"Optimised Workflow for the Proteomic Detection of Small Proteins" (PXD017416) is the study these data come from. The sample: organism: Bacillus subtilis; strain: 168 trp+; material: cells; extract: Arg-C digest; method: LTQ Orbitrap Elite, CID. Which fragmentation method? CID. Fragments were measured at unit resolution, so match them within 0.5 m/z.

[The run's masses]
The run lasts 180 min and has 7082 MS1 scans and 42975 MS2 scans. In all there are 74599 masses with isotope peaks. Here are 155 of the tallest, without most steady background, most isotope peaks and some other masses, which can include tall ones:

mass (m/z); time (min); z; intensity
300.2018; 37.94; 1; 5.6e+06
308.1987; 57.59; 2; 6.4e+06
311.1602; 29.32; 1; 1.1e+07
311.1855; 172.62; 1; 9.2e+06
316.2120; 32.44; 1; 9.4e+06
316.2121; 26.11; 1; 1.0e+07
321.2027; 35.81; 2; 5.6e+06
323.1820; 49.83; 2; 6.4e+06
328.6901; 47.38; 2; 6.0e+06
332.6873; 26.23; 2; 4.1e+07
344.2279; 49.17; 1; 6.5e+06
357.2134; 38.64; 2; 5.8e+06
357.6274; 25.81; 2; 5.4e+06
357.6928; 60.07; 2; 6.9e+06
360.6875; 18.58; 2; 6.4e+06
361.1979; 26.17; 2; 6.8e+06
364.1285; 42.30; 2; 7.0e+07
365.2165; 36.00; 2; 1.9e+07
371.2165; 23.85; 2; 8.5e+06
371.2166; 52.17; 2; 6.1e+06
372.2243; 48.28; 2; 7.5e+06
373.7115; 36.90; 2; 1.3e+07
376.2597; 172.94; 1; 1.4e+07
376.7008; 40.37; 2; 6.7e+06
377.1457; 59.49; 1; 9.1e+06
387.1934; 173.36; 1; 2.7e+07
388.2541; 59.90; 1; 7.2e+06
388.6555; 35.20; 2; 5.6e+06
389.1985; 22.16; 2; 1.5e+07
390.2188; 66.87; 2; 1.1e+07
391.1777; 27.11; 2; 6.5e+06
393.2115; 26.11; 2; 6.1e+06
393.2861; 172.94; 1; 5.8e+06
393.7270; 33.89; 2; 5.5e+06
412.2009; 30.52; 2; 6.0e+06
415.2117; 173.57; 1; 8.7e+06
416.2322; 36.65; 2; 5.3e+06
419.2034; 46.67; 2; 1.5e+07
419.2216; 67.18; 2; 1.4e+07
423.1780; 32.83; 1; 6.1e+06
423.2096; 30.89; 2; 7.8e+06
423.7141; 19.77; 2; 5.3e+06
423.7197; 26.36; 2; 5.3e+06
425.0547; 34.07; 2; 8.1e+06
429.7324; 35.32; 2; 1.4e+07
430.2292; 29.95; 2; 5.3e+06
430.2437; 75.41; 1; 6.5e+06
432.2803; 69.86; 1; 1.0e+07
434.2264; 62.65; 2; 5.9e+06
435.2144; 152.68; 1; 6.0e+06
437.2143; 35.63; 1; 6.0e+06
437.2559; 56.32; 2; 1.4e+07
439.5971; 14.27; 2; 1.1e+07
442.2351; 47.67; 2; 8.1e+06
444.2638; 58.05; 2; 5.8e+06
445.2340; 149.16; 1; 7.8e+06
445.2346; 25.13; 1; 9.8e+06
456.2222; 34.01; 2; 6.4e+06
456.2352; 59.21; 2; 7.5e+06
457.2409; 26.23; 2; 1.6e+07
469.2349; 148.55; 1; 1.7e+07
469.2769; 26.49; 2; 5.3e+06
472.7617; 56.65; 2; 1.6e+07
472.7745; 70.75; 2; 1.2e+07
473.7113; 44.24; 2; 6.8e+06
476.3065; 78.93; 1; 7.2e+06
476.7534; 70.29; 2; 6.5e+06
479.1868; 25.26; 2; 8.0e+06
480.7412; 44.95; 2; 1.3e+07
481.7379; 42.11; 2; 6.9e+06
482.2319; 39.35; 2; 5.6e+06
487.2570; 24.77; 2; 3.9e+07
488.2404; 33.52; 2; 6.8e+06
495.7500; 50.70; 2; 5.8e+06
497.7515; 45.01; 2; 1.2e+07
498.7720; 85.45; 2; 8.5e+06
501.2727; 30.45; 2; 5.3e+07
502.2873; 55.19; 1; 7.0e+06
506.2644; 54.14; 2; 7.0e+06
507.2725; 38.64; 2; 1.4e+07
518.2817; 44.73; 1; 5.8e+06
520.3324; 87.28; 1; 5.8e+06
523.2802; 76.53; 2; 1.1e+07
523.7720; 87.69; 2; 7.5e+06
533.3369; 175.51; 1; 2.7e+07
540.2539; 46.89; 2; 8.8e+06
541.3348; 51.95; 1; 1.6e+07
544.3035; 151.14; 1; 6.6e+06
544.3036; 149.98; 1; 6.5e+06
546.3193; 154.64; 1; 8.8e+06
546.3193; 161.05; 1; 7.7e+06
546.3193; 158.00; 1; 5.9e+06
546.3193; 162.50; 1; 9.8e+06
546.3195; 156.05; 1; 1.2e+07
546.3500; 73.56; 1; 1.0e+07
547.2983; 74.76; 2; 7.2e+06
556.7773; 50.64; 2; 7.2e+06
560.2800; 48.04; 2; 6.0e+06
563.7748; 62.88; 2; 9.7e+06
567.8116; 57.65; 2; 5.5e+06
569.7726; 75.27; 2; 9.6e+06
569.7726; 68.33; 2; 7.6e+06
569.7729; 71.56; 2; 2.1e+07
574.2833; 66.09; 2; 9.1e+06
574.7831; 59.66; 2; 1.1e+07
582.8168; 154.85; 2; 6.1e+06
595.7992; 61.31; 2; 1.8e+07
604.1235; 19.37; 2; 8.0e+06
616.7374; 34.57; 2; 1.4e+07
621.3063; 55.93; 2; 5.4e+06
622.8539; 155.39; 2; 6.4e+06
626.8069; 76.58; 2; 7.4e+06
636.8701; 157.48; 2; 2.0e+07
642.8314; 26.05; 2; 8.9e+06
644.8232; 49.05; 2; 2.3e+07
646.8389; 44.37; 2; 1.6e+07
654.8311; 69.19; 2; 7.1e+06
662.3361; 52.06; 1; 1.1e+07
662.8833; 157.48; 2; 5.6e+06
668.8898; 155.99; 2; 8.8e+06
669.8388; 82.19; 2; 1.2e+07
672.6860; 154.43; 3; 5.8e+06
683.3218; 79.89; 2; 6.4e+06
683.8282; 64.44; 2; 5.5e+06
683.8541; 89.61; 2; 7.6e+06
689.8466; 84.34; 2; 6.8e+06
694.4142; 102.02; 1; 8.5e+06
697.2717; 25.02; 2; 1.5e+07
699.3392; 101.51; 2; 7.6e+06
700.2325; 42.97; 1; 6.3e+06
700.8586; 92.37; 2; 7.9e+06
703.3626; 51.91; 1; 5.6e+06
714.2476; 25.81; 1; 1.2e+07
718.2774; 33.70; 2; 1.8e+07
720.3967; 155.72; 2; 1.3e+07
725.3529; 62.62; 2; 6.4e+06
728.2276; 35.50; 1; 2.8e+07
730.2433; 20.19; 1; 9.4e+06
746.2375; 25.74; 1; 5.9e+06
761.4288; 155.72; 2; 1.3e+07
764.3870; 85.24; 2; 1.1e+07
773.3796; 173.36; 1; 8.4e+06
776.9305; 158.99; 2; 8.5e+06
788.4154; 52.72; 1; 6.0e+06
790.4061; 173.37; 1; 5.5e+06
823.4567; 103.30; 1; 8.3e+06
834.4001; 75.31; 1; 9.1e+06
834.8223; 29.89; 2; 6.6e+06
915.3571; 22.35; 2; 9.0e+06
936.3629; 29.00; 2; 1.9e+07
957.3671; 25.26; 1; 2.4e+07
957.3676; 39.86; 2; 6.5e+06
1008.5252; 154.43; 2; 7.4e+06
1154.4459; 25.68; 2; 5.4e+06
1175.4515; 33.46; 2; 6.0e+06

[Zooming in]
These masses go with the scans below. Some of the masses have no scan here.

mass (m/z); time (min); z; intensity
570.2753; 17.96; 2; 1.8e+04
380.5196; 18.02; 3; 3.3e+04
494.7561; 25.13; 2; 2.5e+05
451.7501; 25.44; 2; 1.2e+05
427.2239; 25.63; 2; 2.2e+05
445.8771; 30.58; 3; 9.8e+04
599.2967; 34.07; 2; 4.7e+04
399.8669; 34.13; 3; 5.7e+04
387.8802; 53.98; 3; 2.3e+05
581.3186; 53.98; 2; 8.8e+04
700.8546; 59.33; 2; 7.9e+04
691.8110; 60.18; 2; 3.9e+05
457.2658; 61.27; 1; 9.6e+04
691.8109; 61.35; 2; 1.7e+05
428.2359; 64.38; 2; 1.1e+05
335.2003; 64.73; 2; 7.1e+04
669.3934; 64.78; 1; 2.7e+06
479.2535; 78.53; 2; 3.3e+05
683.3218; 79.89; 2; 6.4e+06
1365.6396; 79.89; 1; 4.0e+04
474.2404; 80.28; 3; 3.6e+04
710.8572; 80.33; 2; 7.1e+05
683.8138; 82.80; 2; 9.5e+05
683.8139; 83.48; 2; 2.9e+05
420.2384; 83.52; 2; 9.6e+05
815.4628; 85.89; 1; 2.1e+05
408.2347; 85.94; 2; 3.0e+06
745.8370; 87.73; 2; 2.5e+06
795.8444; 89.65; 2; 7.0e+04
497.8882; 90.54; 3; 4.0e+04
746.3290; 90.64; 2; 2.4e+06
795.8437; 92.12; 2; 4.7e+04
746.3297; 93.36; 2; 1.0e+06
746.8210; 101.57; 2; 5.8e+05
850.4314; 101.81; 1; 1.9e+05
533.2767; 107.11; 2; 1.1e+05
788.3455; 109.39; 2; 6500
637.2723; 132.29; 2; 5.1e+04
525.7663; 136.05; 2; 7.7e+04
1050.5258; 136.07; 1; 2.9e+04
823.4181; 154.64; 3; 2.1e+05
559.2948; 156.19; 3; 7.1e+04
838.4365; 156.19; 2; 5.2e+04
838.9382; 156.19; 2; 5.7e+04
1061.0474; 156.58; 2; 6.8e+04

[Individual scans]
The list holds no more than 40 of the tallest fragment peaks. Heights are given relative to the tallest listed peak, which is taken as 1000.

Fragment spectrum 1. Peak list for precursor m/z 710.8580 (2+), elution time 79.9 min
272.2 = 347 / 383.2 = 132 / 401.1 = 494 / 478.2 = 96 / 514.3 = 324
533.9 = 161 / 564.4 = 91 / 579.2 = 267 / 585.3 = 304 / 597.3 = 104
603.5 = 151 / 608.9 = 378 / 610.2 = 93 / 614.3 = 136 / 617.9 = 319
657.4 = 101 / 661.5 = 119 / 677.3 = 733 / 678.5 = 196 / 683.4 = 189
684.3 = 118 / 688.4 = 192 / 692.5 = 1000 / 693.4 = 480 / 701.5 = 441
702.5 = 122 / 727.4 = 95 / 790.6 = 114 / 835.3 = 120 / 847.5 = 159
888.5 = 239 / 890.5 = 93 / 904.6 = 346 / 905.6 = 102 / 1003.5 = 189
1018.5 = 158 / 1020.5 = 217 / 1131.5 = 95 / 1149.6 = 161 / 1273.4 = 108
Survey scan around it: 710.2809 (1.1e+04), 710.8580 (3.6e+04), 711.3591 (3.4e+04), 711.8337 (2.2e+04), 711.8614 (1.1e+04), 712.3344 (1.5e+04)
Match: VSTDNGGLYIEPR
Probability correct: 99%
Peak identities:
- 272.2: y2
- 383.2: y3-H2O
- 401.1: y3
- 514.3: y4
- 608.9: y11-H2O++
- 617.9: y11++
- 661.5: y12++
- 677.3: y5
- 678.5: y5 iso1
- 701.5: precursor-H2O++
- 847.5: y7
- 904.6: y8
- 905.6: y8 iso1
- 1003.5: b10-NH3
- 1018.5: y9
- 1020.5: b10
- 1131.5: b11-H2O
- 1149.6: b11

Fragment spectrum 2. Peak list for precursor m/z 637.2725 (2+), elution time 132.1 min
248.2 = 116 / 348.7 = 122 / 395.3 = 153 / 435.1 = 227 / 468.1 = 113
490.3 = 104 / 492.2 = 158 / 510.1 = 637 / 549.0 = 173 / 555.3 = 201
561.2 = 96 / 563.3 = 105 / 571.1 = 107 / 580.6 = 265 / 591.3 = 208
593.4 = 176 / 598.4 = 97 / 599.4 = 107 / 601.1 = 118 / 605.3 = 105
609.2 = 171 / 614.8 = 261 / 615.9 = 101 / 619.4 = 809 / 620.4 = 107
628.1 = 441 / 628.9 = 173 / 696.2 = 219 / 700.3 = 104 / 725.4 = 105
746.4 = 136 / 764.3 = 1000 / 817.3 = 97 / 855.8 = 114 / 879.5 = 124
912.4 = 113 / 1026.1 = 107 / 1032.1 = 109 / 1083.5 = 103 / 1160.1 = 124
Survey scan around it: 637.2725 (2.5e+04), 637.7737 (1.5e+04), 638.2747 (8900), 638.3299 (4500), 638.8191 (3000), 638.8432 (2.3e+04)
Match: IVSYDWDFGDG
Probability correct: 99%
Peak identities:
- 248.2: y3
- 395.3: y4
- 435.1: a4
- 492.2: y5-H2O
- 510.1: y5
- 628.1: precursor-H2O++
- 696.2: y6
- 746.4: b6-H2O
- 764.3: b6
- 879.5: b7
- 1083.5: b9

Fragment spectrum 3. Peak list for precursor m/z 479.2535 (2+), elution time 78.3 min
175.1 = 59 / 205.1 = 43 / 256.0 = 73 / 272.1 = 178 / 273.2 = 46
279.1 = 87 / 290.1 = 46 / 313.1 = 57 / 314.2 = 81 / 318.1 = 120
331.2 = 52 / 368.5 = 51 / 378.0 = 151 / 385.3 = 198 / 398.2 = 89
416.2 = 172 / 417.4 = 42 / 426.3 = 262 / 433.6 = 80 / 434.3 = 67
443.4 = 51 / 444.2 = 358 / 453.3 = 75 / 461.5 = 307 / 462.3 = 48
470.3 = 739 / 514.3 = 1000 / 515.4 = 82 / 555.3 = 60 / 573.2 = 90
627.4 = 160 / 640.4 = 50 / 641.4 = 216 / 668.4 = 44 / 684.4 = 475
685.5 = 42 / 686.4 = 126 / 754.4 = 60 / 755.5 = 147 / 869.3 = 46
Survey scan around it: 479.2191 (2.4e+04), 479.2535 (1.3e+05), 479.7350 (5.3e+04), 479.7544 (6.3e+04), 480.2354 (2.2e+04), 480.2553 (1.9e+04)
Match: N[Deamidated]SAGIELPR
Probability correct: 99%
Peak identities:
- 256.0: b3-H2O
- 272.1: y2
- 313.1: b4-H2O
- 314.2: y5++ or b4-NH3
- 331.2: b4
- 385.3: y3
- 426.3: b5-H2O
- 444.2: b5
- 470.3: precursor-H2O++
- 514.3: y4
- 515.4: y4 iso1
- 555.3: b6-H2O
- 573.2: b6
- 627.4: y5
- 668.4: b7-H2O
- 684.4: y6
- 685.5: y6 iso1
- 686.4: b7
- 755.5: y7

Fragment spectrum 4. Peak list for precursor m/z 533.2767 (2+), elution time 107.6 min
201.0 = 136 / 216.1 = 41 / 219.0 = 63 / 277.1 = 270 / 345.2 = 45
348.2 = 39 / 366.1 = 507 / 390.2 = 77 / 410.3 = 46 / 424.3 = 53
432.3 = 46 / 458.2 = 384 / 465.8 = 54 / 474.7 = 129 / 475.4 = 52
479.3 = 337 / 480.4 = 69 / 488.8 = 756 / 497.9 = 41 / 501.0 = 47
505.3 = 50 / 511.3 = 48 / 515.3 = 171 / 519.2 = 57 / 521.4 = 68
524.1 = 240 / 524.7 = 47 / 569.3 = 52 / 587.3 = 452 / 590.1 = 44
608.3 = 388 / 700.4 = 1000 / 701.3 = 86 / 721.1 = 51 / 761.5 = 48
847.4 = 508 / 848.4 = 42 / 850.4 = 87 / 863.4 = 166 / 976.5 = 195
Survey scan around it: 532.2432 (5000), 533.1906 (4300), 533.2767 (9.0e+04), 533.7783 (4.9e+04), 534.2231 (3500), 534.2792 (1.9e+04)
Match: SKEIEIFEA
Probability correct: 99%
Peak identities:
- 201.0: y2-H2O
- 216.1: b2
- 219.0: y2
- 345.2: b3
- 348.2: y3-H2O
- 366.1: y3
- 458.2: b4
- 479.3: y4
- 480.4: y4 iso1
- 488.8: b8++
- 524.1: precursor-H2O++
- 569.3: b5-H2O
- 587.3: b5
- 608.3: y5
- 700.4: b6
- 701.3: b6 iso1
- 847.4: b7
- 848.4: b7 iso1
- 850.4: y7
- 976.5: b8

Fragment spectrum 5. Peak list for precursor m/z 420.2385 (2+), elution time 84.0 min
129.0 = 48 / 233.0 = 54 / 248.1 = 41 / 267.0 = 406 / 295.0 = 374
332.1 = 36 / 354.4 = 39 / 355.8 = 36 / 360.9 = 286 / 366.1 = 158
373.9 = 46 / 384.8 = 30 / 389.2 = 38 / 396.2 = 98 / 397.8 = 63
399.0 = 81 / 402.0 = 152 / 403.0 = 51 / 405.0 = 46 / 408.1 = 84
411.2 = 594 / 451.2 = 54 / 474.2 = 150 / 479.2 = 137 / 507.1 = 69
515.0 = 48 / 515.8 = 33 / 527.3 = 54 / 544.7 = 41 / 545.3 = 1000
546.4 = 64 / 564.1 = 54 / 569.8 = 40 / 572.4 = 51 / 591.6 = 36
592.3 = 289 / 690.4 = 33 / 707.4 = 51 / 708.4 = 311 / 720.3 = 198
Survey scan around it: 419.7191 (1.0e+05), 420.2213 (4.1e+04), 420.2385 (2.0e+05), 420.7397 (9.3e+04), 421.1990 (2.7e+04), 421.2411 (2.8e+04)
Match: MYAIIKT
Probability correct: 99%
Peak identities:
- 248.1: y2
- 267.0: a2
- 295.0: b2
- 360.9: b6++
- 366.1: b3
- 411.2: precursor-H2O++
- 474.2: y4
- 479.2: b4
- 527.3: y5-H2O
- 545.3: y5
- 546.4: y5 iso1
- 592.3: b5
- 690.4: y6-H2O
- 708.4: y6
- 720.3: b6

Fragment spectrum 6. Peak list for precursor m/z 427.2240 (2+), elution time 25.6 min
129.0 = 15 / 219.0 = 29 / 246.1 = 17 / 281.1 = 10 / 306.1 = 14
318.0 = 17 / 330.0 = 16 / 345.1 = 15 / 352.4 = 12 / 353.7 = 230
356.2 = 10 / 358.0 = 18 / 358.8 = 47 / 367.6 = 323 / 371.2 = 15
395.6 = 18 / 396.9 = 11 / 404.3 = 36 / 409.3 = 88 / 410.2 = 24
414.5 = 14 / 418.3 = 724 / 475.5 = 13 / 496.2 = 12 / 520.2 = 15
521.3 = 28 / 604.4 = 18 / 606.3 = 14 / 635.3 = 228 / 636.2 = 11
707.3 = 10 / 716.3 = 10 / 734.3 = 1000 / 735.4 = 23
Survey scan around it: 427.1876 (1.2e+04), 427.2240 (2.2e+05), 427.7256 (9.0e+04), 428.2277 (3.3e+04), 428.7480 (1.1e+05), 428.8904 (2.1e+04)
Match: KAGTYNVT
Probability correct: 95%
Peak identities:
- 219.0: y2
- 358.8: b7-H2O++
- 367.6: b7++
- 418.3: precursor-H2O++
- 521.3: b5
- 635.3: b6
- 734.3: b7
- 735.4: b7 iso1

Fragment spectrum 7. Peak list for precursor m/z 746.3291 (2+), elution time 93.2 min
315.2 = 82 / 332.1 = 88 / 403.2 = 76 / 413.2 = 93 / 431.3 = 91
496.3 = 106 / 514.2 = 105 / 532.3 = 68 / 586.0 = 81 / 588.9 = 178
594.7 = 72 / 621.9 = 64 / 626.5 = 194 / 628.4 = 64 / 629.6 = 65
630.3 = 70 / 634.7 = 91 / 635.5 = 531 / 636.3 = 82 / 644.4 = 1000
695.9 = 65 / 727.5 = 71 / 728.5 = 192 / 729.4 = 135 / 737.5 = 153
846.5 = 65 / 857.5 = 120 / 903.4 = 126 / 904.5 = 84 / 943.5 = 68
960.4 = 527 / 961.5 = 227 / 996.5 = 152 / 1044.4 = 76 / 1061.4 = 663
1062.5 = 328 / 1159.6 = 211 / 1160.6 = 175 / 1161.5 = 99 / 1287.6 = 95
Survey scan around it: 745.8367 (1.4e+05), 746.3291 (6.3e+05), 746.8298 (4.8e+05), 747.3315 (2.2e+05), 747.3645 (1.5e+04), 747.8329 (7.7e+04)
Match: TN[Deamidated]DVTGGVNHYQW
Probability correct: 95%
Peak identities:
- 315.2: y2-H2O or b3-NH3
- 332.1: b3
- 403.2: a4
- 413.2: b4-H2O
- 431.3: b4
- 496.3: y3
- 514.2: b5-H2O
- 532.3: b5
- 628.4: b7-H2O
- 635.5: b12-H2O++
- 644.4: b12++
- 695.9: y12++
- 727.5: b8-H2O
- 737.5: precursor-H2O++
- 846.5: y6
- 903.4: y7
- 904.5: y7 iso1
- 943.5: y8-NH3
- 960.4: y8
- 961.5: y8 iso1
- 996.5: b10
- 1044.4: y9-NH3
- 1061.4: y9
- 1062.5: y9 iso1
- 1159.6: b11
- 1160.6: y10
- 1161.5: y10 iso1
- 1287.6: b12

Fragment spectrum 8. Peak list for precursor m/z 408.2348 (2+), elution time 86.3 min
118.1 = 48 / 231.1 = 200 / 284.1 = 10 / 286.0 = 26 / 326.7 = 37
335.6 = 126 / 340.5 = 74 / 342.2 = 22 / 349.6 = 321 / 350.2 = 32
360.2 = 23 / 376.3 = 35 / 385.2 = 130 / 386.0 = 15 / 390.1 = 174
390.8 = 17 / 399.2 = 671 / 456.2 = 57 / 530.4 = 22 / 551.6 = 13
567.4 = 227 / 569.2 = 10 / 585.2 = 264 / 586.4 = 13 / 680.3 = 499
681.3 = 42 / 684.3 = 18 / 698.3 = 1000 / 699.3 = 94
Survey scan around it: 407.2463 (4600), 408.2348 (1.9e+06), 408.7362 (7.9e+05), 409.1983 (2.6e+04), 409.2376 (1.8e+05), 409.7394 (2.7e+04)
Match: ERIDAIV
Probability correct: 95%
Peak identities:
- 118.1: y1
- 231.1: y2
- 284.1: y3-H2O
- 286.0: b2
- 349.6: b6++
- 530.4: y5
- 567.4: b5-H2O
- 585.2: b5
- 586.4: b5 iso1
- 680.3: b6-H2O
- 698.3: b6
- 699.3: b6 iso1

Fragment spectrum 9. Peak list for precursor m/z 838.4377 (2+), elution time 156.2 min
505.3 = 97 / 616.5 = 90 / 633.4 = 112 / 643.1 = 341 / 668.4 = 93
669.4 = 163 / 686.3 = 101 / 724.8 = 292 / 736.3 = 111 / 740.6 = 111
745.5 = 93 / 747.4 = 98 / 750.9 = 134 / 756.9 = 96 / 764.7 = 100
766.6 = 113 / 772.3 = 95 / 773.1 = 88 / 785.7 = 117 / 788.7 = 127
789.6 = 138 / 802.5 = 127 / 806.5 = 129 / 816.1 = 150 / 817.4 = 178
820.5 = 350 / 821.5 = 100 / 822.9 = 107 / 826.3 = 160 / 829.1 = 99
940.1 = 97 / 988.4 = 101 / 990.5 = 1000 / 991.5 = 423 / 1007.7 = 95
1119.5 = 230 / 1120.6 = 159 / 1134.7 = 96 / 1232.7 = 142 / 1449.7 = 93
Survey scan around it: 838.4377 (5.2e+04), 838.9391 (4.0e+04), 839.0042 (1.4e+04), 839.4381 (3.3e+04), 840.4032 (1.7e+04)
Match: NLSELEPFIQSKDR
Probability correct: 95%
Peak identities:
- 505.3: y4
- 633.4: y5
- 668.4: b6-H2O
- 669.4: b6-NH3
- 686.3: b6
- 724.8: y12++
- 990.5: y8
- 991.5: y8 iso1
- 1119.5: y9
- 1120.6: y9 iso1
- 1232.7: y10

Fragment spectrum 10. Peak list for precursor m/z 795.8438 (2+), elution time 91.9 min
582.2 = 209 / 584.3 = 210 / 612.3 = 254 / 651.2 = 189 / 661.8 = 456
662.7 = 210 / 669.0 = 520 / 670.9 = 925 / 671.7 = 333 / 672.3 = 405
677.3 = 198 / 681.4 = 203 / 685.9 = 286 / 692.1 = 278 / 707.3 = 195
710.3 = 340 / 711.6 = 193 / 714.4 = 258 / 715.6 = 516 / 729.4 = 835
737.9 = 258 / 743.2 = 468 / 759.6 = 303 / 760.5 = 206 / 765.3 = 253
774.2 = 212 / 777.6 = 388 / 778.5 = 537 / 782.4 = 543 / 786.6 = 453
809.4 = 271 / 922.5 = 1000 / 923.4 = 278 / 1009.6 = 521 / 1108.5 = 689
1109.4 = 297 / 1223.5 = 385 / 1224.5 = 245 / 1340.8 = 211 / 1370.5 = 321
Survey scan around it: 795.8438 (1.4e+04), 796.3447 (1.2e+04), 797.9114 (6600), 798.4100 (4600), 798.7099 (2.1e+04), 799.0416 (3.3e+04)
Match: YSSDEKVLGEDFSD
Probability correct: 99%
Peak identities:
- 582.2: b5
- 612.3: y5
- 651.2: y6-H2O
- 669.0: y6
- 670.9: y12++
- 685.9: b12++
- 692.1: b6-H2O
- 710.3: b6
- 714.4: y13++
- 729.4: b13++
- 782.4: y7
- 786.6: precursor-H2O++
- 809.4: b7
- 922.5: b8
- 923.4: b8 iso1
- 1009.6: y9
- 1108.5: b10
- 1109.4: b10 iso1
- 1223.5: b11
- 1224.5: b11 iso1
- 1340.8: y12
- 1370.5: b12

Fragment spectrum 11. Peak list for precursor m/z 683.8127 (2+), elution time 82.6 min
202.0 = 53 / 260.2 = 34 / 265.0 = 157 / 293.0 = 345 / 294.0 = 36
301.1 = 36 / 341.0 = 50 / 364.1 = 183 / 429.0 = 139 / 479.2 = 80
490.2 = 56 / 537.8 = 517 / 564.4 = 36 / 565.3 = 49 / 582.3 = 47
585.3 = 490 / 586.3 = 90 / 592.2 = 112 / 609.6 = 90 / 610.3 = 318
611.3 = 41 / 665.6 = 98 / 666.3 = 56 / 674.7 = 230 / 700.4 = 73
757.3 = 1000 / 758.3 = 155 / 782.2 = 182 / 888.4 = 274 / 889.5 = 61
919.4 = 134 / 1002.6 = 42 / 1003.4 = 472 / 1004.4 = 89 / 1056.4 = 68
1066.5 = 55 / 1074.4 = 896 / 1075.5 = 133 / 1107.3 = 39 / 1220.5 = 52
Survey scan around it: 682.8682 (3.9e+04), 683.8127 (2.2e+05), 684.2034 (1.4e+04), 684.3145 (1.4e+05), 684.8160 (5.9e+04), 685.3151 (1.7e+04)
Match: YEAN[Deamidated]MGDPEVLK
Probability correct: 99%
Peak identities:
- 260.2: y2
- 265.0: a2
- 293.0: b2
- 364.1: b3
- 479.2: b4
- 537.8: y10++
- 582.3: a5
- 585.3: y5
- 586.3: y5 iso1
- 592.2: b5-H2O
- 610.3: b5
- 611.3: b5 iso1
- 674.7: precursor-H2O++
- 700.4: y6
- 757.3: y7
- 758.3: y7 iso1
- 782.2: b7
- 888.4: y8
- 889.5: y8 iso1
- 1003.4: y9
- 1004.4: y9 iso1
- 1056.4: y10-H2O
- 1074.4: y10
- 1075.5: y10 iso1
- 1107.3: b10
- 1220.5: b11

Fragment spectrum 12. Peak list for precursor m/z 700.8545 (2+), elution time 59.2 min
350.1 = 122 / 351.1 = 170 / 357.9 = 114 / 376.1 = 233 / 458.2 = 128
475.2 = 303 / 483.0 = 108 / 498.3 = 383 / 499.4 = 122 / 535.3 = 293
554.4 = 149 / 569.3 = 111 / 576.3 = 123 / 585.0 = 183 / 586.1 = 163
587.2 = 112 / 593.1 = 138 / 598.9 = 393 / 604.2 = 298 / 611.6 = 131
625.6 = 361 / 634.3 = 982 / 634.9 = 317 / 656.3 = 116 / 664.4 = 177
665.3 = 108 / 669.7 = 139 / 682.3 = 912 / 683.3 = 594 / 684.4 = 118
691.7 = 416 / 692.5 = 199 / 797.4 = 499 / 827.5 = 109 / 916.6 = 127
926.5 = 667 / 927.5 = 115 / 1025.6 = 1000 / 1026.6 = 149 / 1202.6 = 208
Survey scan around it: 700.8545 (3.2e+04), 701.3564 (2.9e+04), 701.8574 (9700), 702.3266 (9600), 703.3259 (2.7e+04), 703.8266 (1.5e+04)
Match: VVGNDKALEVGNAD
Probability correct: 99%
Peak identities:
- 376.1: y4
- 458.2: y5-NH3
- 475.2: y5
- 598.9: b12++
- 604.2: y6
- 634.3: b13++
- 656.3: a7
- 691.7: precursor-H2O++
- 797.4: b8
- 916.6: y9
- 926.5: b9
- 927.5: b9 iso1
- 1025.6: b10
- 1026.6: b10 iso1
- 1202.6: y12

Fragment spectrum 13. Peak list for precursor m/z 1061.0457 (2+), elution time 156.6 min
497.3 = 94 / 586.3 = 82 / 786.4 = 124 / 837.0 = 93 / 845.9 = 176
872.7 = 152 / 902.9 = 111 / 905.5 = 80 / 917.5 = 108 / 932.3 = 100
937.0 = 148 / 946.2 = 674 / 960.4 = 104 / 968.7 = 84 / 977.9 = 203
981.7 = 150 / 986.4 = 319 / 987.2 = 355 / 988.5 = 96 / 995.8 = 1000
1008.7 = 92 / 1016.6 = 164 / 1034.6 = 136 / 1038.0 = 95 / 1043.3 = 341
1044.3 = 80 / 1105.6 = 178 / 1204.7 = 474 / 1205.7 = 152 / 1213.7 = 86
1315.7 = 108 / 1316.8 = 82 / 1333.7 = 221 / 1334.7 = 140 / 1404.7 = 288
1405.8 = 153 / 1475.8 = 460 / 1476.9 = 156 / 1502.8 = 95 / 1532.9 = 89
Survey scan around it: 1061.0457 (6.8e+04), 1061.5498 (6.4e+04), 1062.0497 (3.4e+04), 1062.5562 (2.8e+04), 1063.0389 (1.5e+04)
Match: ANKFSASAKEAVEAAGGTAEVI
Probability correct: 99%
Peak identities:
- 905.5: b9
- 917.5: y10
- 946.2: b20++
- 968.7: y20++
- 995.8: b21++
- 1016.6: y11 or b10-H2O
- 1034.6: b10
- 1105.6: b11
- 1204.7: b12
- 1205.7: b12 iso1
- 1315.7: b13-H2O
- 1316.8: b13-H2O iso1
- 1333.7: b13
- 1334.7: b13 iso1
- 1404.7: b14
- 1405.8: b14 iso1
- 1475.8: b15
- 1476.9: b15 iso1
- 1502.8: y16
- 1532.9: b16

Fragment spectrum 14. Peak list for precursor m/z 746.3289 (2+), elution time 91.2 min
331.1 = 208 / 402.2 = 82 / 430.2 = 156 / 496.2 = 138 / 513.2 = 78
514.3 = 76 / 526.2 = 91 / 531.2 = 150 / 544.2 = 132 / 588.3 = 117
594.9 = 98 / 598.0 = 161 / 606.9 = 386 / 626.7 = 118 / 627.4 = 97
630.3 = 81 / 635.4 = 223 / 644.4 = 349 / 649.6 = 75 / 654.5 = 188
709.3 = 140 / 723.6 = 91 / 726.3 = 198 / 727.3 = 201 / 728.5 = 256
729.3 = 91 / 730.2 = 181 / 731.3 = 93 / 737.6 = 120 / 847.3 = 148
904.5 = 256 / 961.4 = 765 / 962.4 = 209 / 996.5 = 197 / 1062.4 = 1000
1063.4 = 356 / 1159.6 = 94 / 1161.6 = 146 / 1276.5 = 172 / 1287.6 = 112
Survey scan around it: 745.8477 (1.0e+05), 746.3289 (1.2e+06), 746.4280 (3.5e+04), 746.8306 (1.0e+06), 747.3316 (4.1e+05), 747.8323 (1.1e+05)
The same precursor as scan 7, but 2 min earlier. A modification may sit on another residue here, which would move the fragments between the two sites. Shared peaks include that scan's b10, b11, b12, b12++ and y3.
Match: TNDVTGGVN[Deamidated]HYQW
Probability correct: 90%
Peak identities:
- 331.1: b3
- 402.2: a4
- 430.2: b4
- 496.2: y3
- 513.2: b5-H2O
- 531.2: b5
- 588.3: b6
- 644.4: b12++
- 726.3: b8-H2O
- 727.3: b8-NH3
- 730.2: y5-H2O
- 731.3: y5-H2O iso1
- 737.6: precursor-H2O++
- 847.3: y6
- 904.5: y7
- 961.4: y8
- 962.4: y8 iso1
- 996.5: b10
- 1062.4: y9
- 1063.4: y9 iso1
- 1159.6: b11
- 1161.6: y10
- 1276.5: y11
- 1287.6: b12

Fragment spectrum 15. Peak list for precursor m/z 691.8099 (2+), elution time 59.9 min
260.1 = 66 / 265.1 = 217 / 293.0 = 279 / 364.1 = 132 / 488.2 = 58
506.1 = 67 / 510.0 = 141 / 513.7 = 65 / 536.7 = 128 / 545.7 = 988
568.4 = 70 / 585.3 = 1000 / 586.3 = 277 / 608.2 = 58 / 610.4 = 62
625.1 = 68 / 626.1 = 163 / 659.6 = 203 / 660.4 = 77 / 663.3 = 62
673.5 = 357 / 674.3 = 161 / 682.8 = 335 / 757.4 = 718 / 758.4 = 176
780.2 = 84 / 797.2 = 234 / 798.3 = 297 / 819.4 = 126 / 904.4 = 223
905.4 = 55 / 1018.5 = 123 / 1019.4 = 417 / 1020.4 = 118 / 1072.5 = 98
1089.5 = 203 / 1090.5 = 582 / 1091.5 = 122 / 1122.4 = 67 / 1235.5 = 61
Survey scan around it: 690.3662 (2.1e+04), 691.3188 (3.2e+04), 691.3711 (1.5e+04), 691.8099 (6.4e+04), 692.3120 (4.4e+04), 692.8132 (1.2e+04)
Compared with scan 11, the neutral mass is about 15.99 Da heavier. Shared peaks include scan 11's b2, b3, y2, y5 and y7. Moved by the same mass: scan 11's b5 to 626.1, b7 to 798.3, y8 to 904.4, y9 to 1019.4, y10 to 1090.5.
Match: YEAN[Deamidated]M[Oxidation]GDPEVLK
Probability correct: 95%
Peak identities:
- 260.1: y2
- 265.1: a2
- 293.0: b2
- 364.1: b3
- 488.2: y4
- 536.7: y10-H2O++
- 545.7: y10++
- 568.4: y5-NH3
- 585.3: y5
- 586.3: y5 iso1
- 608.2: b5-H2O
- 610.4: y11++
- 626.1: b5
- 682.8: precursor-H2O++
- 757.4: y7
- 758.4: y7 iso1
- 780.2: b7-H2O
- 798.3: b7
- 904.4: y8
- 905.4: y8 iso1
- 1019.4: y9
- 1020.4: y9 iso1
- 1072.5: y10-H2O
- 1090.5: y10
- 1091.5: y10 iso1

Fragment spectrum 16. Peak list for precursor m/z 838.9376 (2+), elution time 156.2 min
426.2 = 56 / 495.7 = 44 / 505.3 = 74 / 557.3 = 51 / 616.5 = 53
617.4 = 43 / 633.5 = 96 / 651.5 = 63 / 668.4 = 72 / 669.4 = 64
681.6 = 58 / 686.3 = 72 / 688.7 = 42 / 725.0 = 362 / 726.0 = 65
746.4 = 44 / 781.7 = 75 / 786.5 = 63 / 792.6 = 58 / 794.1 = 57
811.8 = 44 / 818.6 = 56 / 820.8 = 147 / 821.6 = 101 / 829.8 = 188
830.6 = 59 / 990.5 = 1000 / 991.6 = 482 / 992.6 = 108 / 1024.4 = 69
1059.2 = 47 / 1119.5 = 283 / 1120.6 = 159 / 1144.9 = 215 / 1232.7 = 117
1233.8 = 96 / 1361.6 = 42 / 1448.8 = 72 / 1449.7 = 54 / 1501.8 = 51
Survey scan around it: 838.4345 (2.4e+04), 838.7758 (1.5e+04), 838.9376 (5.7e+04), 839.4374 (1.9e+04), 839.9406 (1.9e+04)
Match: NLSELEPFIQSKDR picked at isotope +1
Probability correct: 99%
Peak identities:
- 426.2: b4-H2O
- 505.3: y4
- 557.3: b5
- 633.5: y5
- 668.4: b6-H2O
- 681.6: y11++
- 686.3: b6
- 725.0: y12++
- 746.4: y6
- 829.8: precursor-H2O++
- 990.5: y8
- 991.6: y8 iso1
- 1119.5: y9
- 1120.6: y9 iso1
- 1232.7: y10
- 1233.8: y10 iso1
- 1361.6: y11
- 1448.8: y12
- 1449.7: y12 iso1
- 1501.8: b13

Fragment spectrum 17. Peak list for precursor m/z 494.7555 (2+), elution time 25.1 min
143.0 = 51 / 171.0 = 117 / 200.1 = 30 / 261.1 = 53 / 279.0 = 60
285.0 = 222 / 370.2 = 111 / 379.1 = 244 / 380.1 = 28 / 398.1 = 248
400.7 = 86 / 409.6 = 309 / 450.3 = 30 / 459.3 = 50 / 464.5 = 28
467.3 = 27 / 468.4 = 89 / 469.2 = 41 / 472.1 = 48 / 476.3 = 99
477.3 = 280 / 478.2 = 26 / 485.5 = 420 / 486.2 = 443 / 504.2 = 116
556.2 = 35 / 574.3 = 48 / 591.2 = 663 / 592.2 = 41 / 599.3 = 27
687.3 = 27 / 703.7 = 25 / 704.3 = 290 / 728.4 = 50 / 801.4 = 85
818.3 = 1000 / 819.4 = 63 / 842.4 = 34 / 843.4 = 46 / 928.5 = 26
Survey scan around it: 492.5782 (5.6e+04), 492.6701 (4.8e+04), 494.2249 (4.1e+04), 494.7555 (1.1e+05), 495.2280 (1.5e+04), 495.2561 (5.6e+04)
Match: AVNLSNENK
Probability correct: 99%
Peak identities:
- 171.0: b2
- 261.1: y2
- 285.0: b3
- 370.2: a4
- 398.1: b4
- 400.7: y7-H2O++
- 409.6: y7++
- 459.3: y8++
- 467.3: b5-H2O
- 468.4: b5-NH3
- 485.5: precursor-H2O++
- 504.2: y4
- 574.3: y5-NH3
- 591.2: y5
- 592.2: y5 iso1
- 599.3: b6
- 687.3: y6-NH3
- 704.3: y6
- 728.4: b7
- 801.4: y7-NH3
- 818.3: y7
- 819.4: y7 iso1
- 842.4: b8

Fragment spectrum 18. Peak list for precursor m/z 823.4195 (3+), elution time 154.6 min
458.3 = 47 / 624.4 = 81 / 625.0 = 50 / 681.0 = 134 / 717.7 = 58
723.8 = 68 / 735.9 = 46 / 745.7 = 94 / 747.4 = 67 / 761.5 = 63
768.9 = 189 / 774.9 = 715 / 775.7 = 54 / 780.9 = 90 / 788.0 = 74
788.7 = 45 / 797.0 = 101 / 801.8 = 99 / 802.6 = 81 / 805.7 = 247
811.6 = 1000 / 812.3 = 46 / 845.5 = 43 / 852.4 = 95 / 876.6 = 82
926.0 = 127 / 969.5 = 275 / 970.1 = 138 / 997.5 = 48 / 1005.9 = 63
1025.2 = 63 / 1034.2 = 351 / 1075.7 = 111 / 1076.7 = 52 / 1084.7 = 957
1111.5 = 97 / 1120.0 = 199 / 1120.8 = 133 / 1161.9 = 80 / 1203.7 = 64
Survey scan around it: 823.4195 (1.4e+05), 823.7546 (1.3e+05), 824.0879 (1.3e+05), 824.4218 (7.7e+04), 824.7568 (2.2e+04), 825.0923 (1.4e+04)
Match: GATATESFTIEIKNEDTTTPITK
Probability correct: 99%
Peak identities:
- 458.3: y4
- 624.4: y11++
- 681.0: y12++
- 745.7: y13++
- 761.5: y7
- 774.9: y21-H2O+++ or b22+++
- 780.9: y21+++
- 788.0: b15-H2O++
- 797.0: b15++
- 801.8: y14++
- 845.5: b16-H2O++
- 852.4: y15++
- 876.6: y8
- 926.0: y16++
- 969.5: y17++
- 1005.9: b19++
- 1025.2: y18-H2O++
- 1034.2: y18++
- 1075.7: y19-H2O++
- 1084.7: y19++
- 1120.0: y20++
- 1161.9: b22++ or y21-H2O++
- 1203.7: b12-H2O

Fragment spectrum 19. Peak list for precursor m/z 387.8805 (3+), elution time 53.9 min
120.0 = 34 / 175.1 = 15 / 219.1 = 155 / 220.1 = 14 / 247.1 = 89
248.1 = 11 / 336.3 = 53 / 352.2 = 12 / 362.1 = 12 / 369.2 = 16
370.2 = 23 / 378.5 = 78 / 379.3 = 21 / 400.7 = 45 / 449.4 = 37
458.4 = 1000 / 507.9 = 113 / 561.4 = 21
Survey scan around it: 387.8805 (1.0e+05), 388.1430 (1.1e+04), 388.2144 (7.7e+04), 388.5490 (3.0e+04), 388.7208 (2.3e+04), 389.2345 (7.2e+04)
Match: FVDEGPTLKR
Probability correct: 99%
Peak identities:
- 219.1: a2
- 247.1: b2
- 336.3: y6++
- 362.1: b3
- 400.7: y7++
- 449.4: y8-H2O++
- 458.4: y8++
- 507.9: y9++

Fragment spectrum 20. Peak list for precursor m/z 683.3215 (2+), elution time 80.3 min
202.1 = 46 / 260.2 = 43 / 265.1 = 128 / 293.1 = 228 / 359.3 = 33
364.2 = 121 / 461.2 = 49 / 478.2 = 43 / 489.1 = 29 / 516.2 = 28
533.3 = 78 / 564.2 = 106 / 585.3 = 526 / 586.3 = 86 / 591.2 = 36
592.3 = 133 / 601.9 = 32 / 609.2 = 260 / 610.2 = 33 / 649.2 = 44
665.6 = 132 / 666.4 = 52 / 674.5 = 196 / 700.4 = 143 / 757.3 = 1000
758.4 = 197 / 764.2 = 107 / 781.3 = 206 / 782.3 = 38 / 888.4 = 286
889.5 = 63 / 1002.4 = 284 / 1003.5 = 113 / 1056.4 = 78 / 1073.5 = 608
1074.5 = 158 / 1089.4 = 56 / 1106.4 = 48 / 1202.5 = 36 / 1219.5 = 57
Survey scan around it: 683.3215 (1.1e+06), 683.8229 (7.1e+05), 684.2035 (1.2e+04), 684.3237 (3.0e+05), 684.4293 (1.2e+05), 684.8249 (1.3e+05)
Relative to scan 11, this peptide measures about 0.98 Da lighter. The peaks in common include that scan's b2, b3, y2, y5, y6, y7 and y8.
Match: YEANMGDPEVLK
Probability correct: 99%
Peak identities:
- 260.2: y2
- 265.1: a2
- 293.1: b2
- 359.3: y3
- 364.2: b3
- 461.2: b4-NH3
- 478.2: b4
- 585.3: y5
- 586.3: y5 iso1
- 591.2: b5-H2O
- 592.3: b5-NH3
- 601.9: y11++
- 609.2: b5
- 610.2: b5 iso1
- 649.2: b6-NH3
- 674.5: precursor-H2O++
- 700.4: y6
- 757.3: y7
- 758.4: y7 iso1
- 764.2: b7-NH3
- 781.3: b7
- 782.3: b7 iso1
- 888.4: y8
- 889.5: y8 iso1
- 1002.4: y9
- 1003.5: y9 iso1
- 1056.4: y10-NH3
- 1073.5: y10
- 1074.5: y10 iso1
- 1089.4: b10-NH3
- 1106.4: b10
- 1219.5: b11

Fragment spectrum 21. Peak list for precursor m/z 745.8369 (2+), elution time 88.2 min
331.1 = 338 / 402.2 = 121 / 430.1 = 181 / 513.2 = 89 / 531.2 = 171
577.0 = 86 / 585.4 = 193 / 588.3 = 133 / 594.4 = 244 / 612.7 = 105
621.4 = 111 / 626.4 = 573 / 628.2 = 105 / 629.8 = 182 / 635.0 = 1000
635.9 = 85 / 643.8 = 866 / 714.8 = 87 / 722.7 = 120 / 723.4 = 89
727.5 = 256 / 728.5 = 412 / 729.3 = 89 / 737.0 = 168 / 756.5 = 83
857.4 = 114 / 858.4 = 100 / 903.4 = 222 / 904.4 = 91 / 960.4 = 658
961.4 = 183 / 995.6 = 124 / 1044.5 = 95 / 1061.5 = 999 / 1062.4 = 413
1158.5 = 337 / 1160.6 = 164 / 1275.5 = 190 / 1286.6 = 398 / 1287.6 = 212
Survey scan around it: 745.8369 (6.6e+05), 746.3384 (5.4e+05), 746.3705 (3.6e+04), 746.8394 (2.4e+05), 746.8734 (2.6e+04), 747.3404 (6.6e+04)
Relative to scan 14, the neutral mass is about 0.98 Da lighter. Shared peaks include scan 14's b3, b4, b5 and b6.
Match: TNDVTGGVNHYQW
Probability correct: 99%
Peak identities:
- 331.1: b3
- 402.2: a4
- 430.1: b4
- 513.2: b5-H2O
- 531.2: b5
- 588.3: b6
- 628.2: b7-NH3
- 643.8: b12++
- 737.0: precursor-H2O++
- 903.4: y7
- 904.4: y7 iso1
- 960.4: y8
- 961.4: y8 iso1
- 995.6: b10
- 1044.5: y9-NH3
- 1061.5: y9
- 1062.4: y9 iso1
- 1158.5: b11
- 1160.6: y10
- 1275.5: y11
- 1286.6: b12
- 1287.6: b12 iso1

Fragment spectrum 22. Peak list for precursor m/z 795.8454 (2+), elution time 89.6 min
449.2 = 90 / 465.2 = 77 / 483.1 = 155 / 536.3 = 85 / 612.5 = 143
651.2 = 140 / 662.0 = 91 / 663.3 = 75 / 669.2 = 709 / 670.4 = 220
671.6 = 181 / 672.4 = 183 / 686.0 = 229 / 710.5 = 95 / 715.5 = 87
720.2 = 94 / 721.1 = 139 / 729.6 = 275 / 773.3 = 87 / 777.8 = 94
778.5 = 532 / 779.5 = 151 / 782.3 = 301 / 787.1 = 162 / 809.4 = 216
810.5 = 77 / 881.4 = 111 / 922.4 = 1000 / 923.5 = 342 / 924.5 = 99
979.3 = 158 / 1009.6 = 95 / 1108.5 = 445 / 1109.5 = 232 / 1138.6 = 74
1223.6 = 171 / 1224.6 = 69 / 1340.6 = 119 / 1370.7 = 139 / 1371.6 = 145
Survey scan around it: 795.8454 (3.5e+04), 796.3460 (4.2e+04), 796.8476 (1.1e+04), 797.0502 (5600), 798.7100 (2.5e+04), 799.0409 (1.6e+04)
The same precursor as scan 10, but 2 min earlier. Recurring here: scan 10's b11, b12, b12++, b13++, y6, y7, y9 and y12.
Match: YSSDEKVLGEDFSD
Probability correct: 99%
Peak identities:
- 465.2: y4-H2O
- 483.1: y4
- 612.5: b11++
- 651.2: y6-H2O
- 669.2: y6
- 670.4: y6 iso1
- 686.0: b12++
- 729.6: b13++
- 782.3: y7
- 787.1: precursor-H2O++
- 809.4: b7
- 810.5: b7 iso1
- 881.4: y8
- 922.4: b8
- 923.5: b8 iso1
- 1009.6: y9
- 1108.5: b10
- 1109.5: b10 iso1
- 1138.6: y10
- 1223.6: b11
- 1224.6: b11 iso1
- 1340.6: y12
- 1370.7: b12
- 1371.6: b12 iso1

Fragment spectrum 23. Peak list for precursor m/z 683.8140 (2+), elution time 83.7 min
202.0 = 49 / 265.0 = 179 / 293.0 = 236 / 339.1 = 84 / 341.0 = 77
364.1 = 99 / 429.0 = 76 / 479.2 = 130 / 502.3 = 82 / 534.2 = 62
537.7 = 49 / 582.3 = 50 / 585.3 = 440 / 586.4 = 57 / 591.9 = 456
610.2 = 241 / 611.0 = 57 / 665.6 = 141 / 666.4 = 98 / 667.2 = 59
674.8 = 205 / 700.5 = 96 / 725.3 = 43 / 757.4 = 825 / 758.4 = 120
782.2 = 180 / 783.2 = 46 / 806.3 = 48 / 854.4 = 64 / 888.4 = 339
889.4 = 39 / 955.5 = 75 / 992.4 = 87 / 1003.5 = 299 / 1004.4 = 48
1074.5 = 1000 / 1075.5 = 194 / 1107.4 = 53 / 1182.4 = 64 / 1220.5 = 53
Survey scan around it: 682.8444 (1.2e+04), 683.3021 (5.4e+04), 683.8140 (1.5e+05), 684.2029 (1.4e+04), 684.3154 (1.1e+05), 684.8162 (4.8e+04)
Same precursor as scan 11. The peaks in common include scan 11's b11, y5, y6, y7, y8, y9, y10 and y10++.
Match: YEAN[Deamidated]MGDPEVLK
Probability correct: 99%
Peak identities:
- 265.0: a2
- 293.0: b2
- 364.1: b3
- 479.2: b4
- 502.3: y9++
- 537.7: y10++
- 582.3: a5
- 585.3: y5
- 586.4: y5 iso1
- 610.2: b5
- 611.0: b5 iso1
- 667.2: b6
- 674.8: precursor-H2O++
- 700.5: y6
- 757.4: y7
- 758.4: y7 iso1
- 782.2: b7
- 783.2: b7 iso1
- 888.4: y8
- 889.4: y8 iso1
- 1003.5: y9
- 1004.4: y9 iso1
- 1074.5: y10
- 1075.5: y10 iso1
- 1107.4: b10
- 1220.5: b11

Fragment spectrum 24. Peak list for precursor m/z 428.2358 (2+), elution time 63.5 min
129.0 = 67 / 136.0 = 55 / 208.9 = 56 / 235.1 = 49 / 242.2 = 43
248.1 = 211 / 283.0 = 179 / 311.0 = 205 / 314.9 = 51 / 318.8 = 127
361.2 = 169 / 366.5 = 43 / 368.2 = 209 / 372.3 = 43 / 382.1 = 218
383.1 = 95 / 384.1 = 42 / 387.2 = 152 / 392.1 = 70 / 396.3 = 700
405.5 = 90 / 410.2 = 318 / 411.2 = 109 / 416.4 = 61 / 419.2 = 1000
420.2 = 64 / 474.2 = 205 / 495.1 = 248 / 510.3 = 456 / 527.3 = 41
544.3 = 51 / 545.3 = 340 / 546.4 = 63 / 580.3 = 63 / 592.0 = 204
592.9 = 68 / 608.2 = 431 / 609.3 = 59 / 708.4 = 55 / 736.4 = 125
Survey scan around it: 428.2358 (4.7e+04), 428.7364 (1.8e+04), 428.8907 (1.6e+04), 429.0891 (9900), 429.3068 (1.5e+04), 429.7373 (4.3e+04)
Compared with scan 5, the neutral mass is about 15.99 Da heavier. Shared peaks include that scan's y2, y4 and y5. Moved by the same mass: that scan's b2 to 311.0, b3 to 382.1, b4 to 495.1, b5 to 608.2, b6 to 736.4.
Match: M[Oxidation]YAIIKT
Probability correct: 99%
Peak identities:
- 136.0: Imm-Y
- 248.1: y2
- 283.0: a2
- 311.0: b2
- 361.2: y3
- 382.1: b3
- 419.2: precursor-H2O++
- 474.2: y4
- 495.1: b4
- 527.3: y5-H2O
- 545.3: y5
- 546.4: y5 iso1
- 580.3: a5
- 608.2: b5
- 609.3: b5 iso1
- 736.4: b6

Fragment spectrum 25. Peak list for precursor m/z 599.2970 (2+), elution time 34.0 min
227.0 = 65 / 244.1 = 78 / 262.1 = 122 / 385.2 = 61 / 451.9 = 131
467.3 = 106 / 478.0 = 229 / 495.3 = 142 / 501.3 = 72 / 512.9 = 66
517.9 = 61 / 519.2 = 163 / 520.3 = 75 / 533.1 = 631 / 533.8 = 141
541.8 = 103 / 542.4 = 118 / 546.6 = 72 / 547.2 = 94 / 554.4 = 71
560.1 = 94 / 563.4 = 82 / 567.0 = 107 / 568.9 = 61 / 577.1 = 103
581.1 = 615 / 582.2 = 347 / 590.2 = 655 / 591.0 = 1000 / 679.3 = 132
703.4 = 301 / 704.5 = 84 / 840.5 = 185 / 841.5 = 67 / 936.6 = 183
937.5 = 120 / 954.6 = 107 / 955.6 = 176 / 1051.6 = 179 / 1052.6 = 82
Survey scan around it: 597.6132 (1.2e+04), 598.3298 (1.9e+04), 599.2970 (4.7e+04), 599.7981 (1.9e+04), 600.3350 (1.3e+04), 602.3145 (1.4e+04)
Match: DQNHIASGIDK
Probability correct: 99%
Peak identities:
- 227.0: b2-NH3
- 244.1: b2
- 262.1: y2
- 467.3: a4
- 478.0: y9++
- 495.3: b4
- 501.3: y5-H2O
- 519.2: y5
- 520.3: y5 iso1
- 533.1: y10-H2O++
- 541.8: y10++
- 679.3: b6
- 703.4: y7
- 704.5: y7 iso1
- 840.5: y8
- 841.5: y8 iso1
- 936.6: b9
- 937.5: b9 iso1
- 954.6: y9
- 1051.6: b10
- 1052.6: b10 iso1

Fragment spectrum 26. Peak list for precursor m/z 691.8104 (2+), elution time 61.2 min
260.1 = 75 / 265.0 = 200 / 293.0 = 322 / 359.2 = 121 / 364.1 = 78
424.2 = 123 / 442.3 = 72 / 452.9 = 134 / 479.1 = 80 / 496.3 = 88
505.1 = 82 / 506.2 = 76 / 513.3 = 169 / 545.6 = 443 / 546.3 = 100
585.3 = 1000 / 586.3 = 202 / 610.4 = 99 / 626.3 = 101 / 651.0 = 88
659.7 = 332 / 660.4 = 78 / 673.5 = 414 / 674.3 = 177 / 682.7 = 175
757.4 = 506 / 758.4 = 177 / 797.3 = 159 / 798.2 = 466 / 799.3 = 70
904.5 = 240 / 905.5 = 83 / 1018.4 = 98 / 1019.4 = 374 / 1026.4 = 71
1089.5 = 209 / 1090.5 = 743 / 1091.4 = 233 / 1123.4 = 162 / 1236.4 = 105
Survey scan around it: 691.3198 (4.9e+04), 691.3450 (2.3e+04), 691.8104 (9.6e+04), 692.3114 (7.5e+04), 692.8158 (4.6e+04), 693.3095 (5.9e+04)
The same precursor as scan 15. Recurring here: that scan's y2, y5, y7, y8, y9, y10, y10++ and y11++.
Match: YEAN[Deamidated]M[Oxidation]GDPEVLK
Probability correct: 99%
Peak identities:
- 260.1: y2
- 265.0: a2
- 293.0: b2
- 359.2: y3
- 364.1: b3
- 452.9: y8++
- 479.1: b4
- 545.6: y10++
- 585.3: y5
- 586.3: y5 iso1
- 610.4: y11++
- 626.3: b5
- 682.7: precursor-H2O++
- 757.4: y7
- 758.4: y7 iso1
- 798.2: b7
- 799.3: b7 iso1
- 904.5: y8
- 905.5: y8 iso1
- 1019.4: y9
- 1090.5: y10
- 1091.4: y10 iso1
- 1123.4: b10
- 1236.4: b11

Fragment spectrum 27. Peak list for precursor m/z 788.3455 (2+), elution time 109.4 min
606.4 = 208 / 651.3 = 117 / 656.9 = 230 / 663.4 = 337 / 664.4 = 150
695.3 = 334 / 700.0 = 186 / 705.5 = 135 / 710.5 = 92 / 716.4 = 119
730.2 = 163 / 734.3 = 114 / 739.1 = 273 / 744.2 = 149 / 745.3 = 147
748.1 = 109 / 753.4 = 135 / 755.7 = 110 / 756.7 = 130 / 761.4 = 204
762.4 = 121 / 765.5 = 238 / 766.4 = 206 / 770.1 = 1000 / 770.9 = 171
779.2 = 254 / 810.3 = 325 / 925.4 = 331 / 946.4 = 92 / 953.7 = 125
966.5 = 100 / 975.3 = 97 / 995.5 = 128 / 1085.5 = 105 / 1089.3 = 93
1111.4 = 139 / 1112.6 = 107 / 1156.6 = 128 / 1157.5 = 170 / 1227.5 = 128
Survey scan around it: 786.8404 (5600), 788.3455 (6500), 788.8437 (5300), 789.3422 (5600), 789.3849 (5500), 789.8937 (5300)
Match: VSYDWDFGDGATSR
Probability correct: 90%
Peak identities:
- 606.4: y6
- 651.3: b5
- 663.4: y7
- 664.4: y7 iso1
- 695.3: y12++
- 739.1: y13++
- 779.2: precursor-H2O++
- 810.3: y8
- 925.4: y9
- 1085.5: b9
- 1111.4: y10
- 1112.6: y10 iso1

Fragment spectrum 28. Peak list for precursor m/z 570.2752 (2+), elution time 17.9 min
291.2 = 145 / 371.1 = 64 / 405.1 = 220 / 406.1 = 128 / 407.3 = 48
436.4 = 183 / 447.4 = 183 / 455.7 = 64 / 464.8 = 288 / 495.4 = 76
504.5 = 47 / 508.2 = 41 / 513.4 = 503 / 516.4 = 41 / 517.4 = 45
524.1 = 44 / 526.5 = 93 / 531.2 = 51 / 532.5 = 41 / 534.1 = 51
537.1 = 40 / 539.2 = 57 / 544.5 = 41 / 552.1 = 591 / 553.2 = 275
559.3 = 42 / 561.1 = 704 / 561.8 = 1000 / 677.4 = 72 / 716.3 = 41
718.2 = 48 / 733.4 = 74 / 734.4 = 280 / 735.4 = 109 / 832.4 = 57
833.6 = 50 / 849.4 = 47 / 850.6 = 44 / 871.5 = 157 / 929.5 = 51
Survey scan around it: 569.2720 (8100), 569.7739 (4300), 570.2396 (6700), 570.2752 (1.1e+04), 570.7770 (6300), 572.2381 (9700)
Match: NPGHGITGDSGK
Probability correct: 99%
Peak identities:
- 291.2: y3
- 436.4: y9++
- 464.8: y10++
- 513.4: y11++
- 559.3: b6-NH3
- 561.1: precursor-H2O++
- 734.4: y8 or b8
- 832.4: b9-NH3
- 849.4: b9
- 871.5: y9

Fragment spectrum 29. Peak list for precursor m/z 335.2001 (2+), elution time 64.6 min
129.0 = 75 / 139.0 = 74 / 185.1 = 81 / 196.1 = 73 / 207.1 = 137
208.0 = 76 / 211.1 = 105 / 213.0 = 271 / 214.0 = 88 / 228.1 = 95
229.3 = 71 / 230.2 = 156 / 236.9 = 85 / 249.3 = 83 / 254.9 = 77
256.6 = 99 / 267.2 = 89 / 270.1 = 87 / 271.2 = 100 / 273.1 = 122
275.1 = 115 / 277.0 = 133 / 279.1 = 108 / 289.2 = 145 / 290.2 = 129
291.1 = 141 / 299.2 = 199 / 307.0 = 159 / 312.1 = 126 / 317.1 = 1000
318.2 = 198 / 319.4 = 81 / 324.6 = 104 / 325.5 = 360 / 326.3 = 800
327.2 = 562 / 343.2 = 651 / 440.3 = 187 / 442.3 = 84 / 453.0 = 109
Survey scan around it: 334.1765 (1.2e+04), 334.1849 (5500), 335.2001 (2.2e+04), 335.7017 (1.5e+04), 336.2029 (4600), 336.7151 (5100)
Match: GAVVLPN
Probability correct: 95%
Peak identities:
- 129.0: b2
- 228.1: b3
- 230.2: y2
- 326.3: precursor-H2O++
- 343.2: y3
- 440.3: b5
- 442.3: y4

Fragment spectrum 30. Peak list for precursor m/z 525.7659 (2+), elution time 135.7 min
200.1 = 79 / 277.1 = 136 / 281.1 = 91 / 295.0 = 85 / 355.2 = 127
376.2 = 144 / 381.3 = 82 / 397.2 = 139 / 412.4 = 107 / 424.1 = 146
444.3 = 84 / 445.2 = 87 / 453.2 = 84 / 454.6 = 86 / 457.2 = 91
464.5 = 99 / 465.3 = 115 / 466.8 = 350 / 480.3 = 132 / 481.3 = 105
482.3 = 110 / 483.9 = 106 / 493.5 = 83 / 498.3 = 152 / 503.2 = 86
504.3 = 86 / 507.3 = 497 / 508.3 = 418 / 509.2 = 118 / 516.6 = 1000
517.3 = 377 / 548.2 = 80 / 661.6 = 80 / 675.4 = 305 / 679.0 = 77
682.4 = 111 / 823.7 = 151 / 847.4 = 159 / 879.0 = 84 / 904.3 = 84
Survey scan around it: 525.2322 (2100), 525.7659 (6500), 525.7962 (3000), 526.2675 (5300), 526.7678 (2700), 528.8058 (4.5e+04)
Match: YLVDGLWGQ
Probability correct: 99%
Peak identities:
- 277.1: b2
- 376.2: b3
- 503.2: y4
- 516.6: precursor-H2O++
- 548.2: b5
- 675.4: y6
- 847.4: b7
- 904.3: b8

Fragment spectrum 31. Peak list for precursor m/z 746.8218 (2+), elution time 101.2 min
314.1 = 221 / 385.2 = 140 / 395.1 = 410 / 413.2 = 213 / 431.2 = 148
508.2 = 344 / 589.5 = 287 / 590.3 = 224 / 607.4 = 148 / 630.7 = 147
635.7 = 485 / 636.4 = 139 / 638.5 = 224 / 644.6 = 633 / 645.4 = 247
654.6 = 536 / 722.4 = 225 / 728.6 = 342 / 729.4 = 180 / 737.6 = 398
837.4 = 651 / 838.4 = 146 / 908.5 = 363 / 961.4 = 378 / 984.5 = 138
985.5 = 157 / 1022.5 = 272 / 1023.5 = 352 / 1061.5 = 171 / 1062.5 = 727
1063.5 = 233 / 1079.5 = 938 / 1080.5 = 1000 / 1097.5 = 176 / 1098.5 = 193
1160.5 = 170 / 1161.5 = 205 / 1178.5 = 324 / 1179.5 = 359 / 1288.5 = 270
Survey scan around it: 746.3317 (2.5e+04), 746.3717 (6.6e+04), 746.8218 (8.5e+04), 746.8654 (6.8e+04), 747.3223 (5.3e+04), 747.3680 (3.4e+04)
Against scan 14, the neutral mass is about 0.99 Da heavier. Recurring here: that scan's y8, y9 and y10.
Match: TN[Deamidated]DVTGGVN[Deamidated]HYQW
Probability correct: 85%
Alternative assignments: TN[Deamidated]DVTGGVNHYQ[Deamidated]W, probability 10%
Peak identities, assuming the first:
- 314.1: b3-H2O
- 413.2: b4-H2O
- 431.2: b4
- 737.6: precursor-H2O++
- 961.4: y8
- 1062.5: y9
- 1063.5: y9 iso1
- 1160.5: b11
- 1161.5: y10
- 1288.5: b12

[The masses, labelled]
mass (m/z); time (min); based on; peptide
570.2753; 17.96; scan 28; NPGHGITGDSGK
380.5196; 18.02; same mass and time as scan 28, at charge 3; NPGHGITGDSGK
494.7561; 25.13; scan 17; AVNLSNENK
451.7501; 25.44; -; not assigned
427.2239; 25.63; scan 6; KAGTYNVT
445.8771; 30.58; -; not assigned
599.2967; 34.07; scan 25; DQNHIASGIDK
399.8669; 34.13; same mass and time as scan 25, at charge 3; DQNHIASGIDK
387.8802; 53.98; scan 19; FVDEGPTLKR
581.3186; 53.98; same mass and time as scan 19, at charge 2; FVDEGPTLKR
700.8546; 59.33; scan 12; VVGNDKALEVGNAD
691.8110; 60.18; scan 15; YEAN[Deamidated]M[Oxidation]GDPEVLK
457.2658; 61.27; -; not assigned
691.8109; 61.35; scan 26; YEAN[Deamidated]M[Oxidation]GDPEVLK
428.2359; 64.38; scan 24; M[Oxidation]YAIIKT
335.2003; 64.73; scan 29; GAVVLPN
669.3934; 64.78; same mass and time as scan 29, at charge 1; GAVVLPN
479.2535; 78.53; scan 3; N[Deamidated]SAGIELPR
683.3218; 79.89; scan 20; YEANMGDPEVLK
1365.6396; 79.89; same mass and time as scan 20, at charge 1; YEANMGDPEVLK
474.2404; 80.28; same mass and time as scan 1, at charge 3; VSTDNGGLYIEPR
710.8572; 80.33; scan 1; VSTDNGGLYIEPR
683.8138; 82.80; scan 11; YEAN[Deamidated]MGDPEVLK
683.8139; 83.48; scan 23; YEAN[Deamidated]MGDPEVLK
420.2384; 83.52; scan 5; MYAIIKT
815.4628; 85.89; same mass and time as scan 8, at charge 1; ERIDAIV
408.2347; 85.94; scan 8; ERIDAIV
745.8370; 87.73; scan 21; TNDVTGGVNHYQW
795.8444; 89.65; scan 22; YSSDEKVLGEDFSD
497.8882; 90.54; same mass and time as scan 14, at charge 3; TNDVTGGVN[Deamidated]HYQW
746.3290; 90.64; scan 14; TNDVTGGVN[Deamidated]HYQW
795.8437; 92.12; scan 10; YSSDEKVLGEDFSD
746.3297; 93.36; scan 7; TN[Deamidated]DVTGGVNHYQW
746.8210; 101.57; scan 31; TN[Deamidated]DVTGGVN[Deamidated]HYQW (site uncertain)
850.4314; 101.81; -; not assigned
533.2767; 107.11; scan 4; SKEIEIFEA
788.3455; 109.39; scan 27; VSYDWDFGDGATSR
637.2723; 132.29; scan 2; IVSYDWDFGDG
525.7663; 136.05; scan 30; YLVDGLWGQ
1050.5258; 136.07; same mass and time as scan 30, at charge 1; YLVDGLWGQ
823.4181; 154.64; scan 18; GATATESFTIEIKNEDTTTPITK
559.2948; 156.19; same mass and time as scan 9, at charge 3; NLSELEPFIQSKDR
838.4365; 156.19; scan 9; NLSELEPFIQSKDR
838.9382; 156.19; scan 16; NLSELEPFIQSKDR picked at isotope +1
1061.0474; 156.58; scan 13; ANKFSASAKEAVEAAGGTAEVI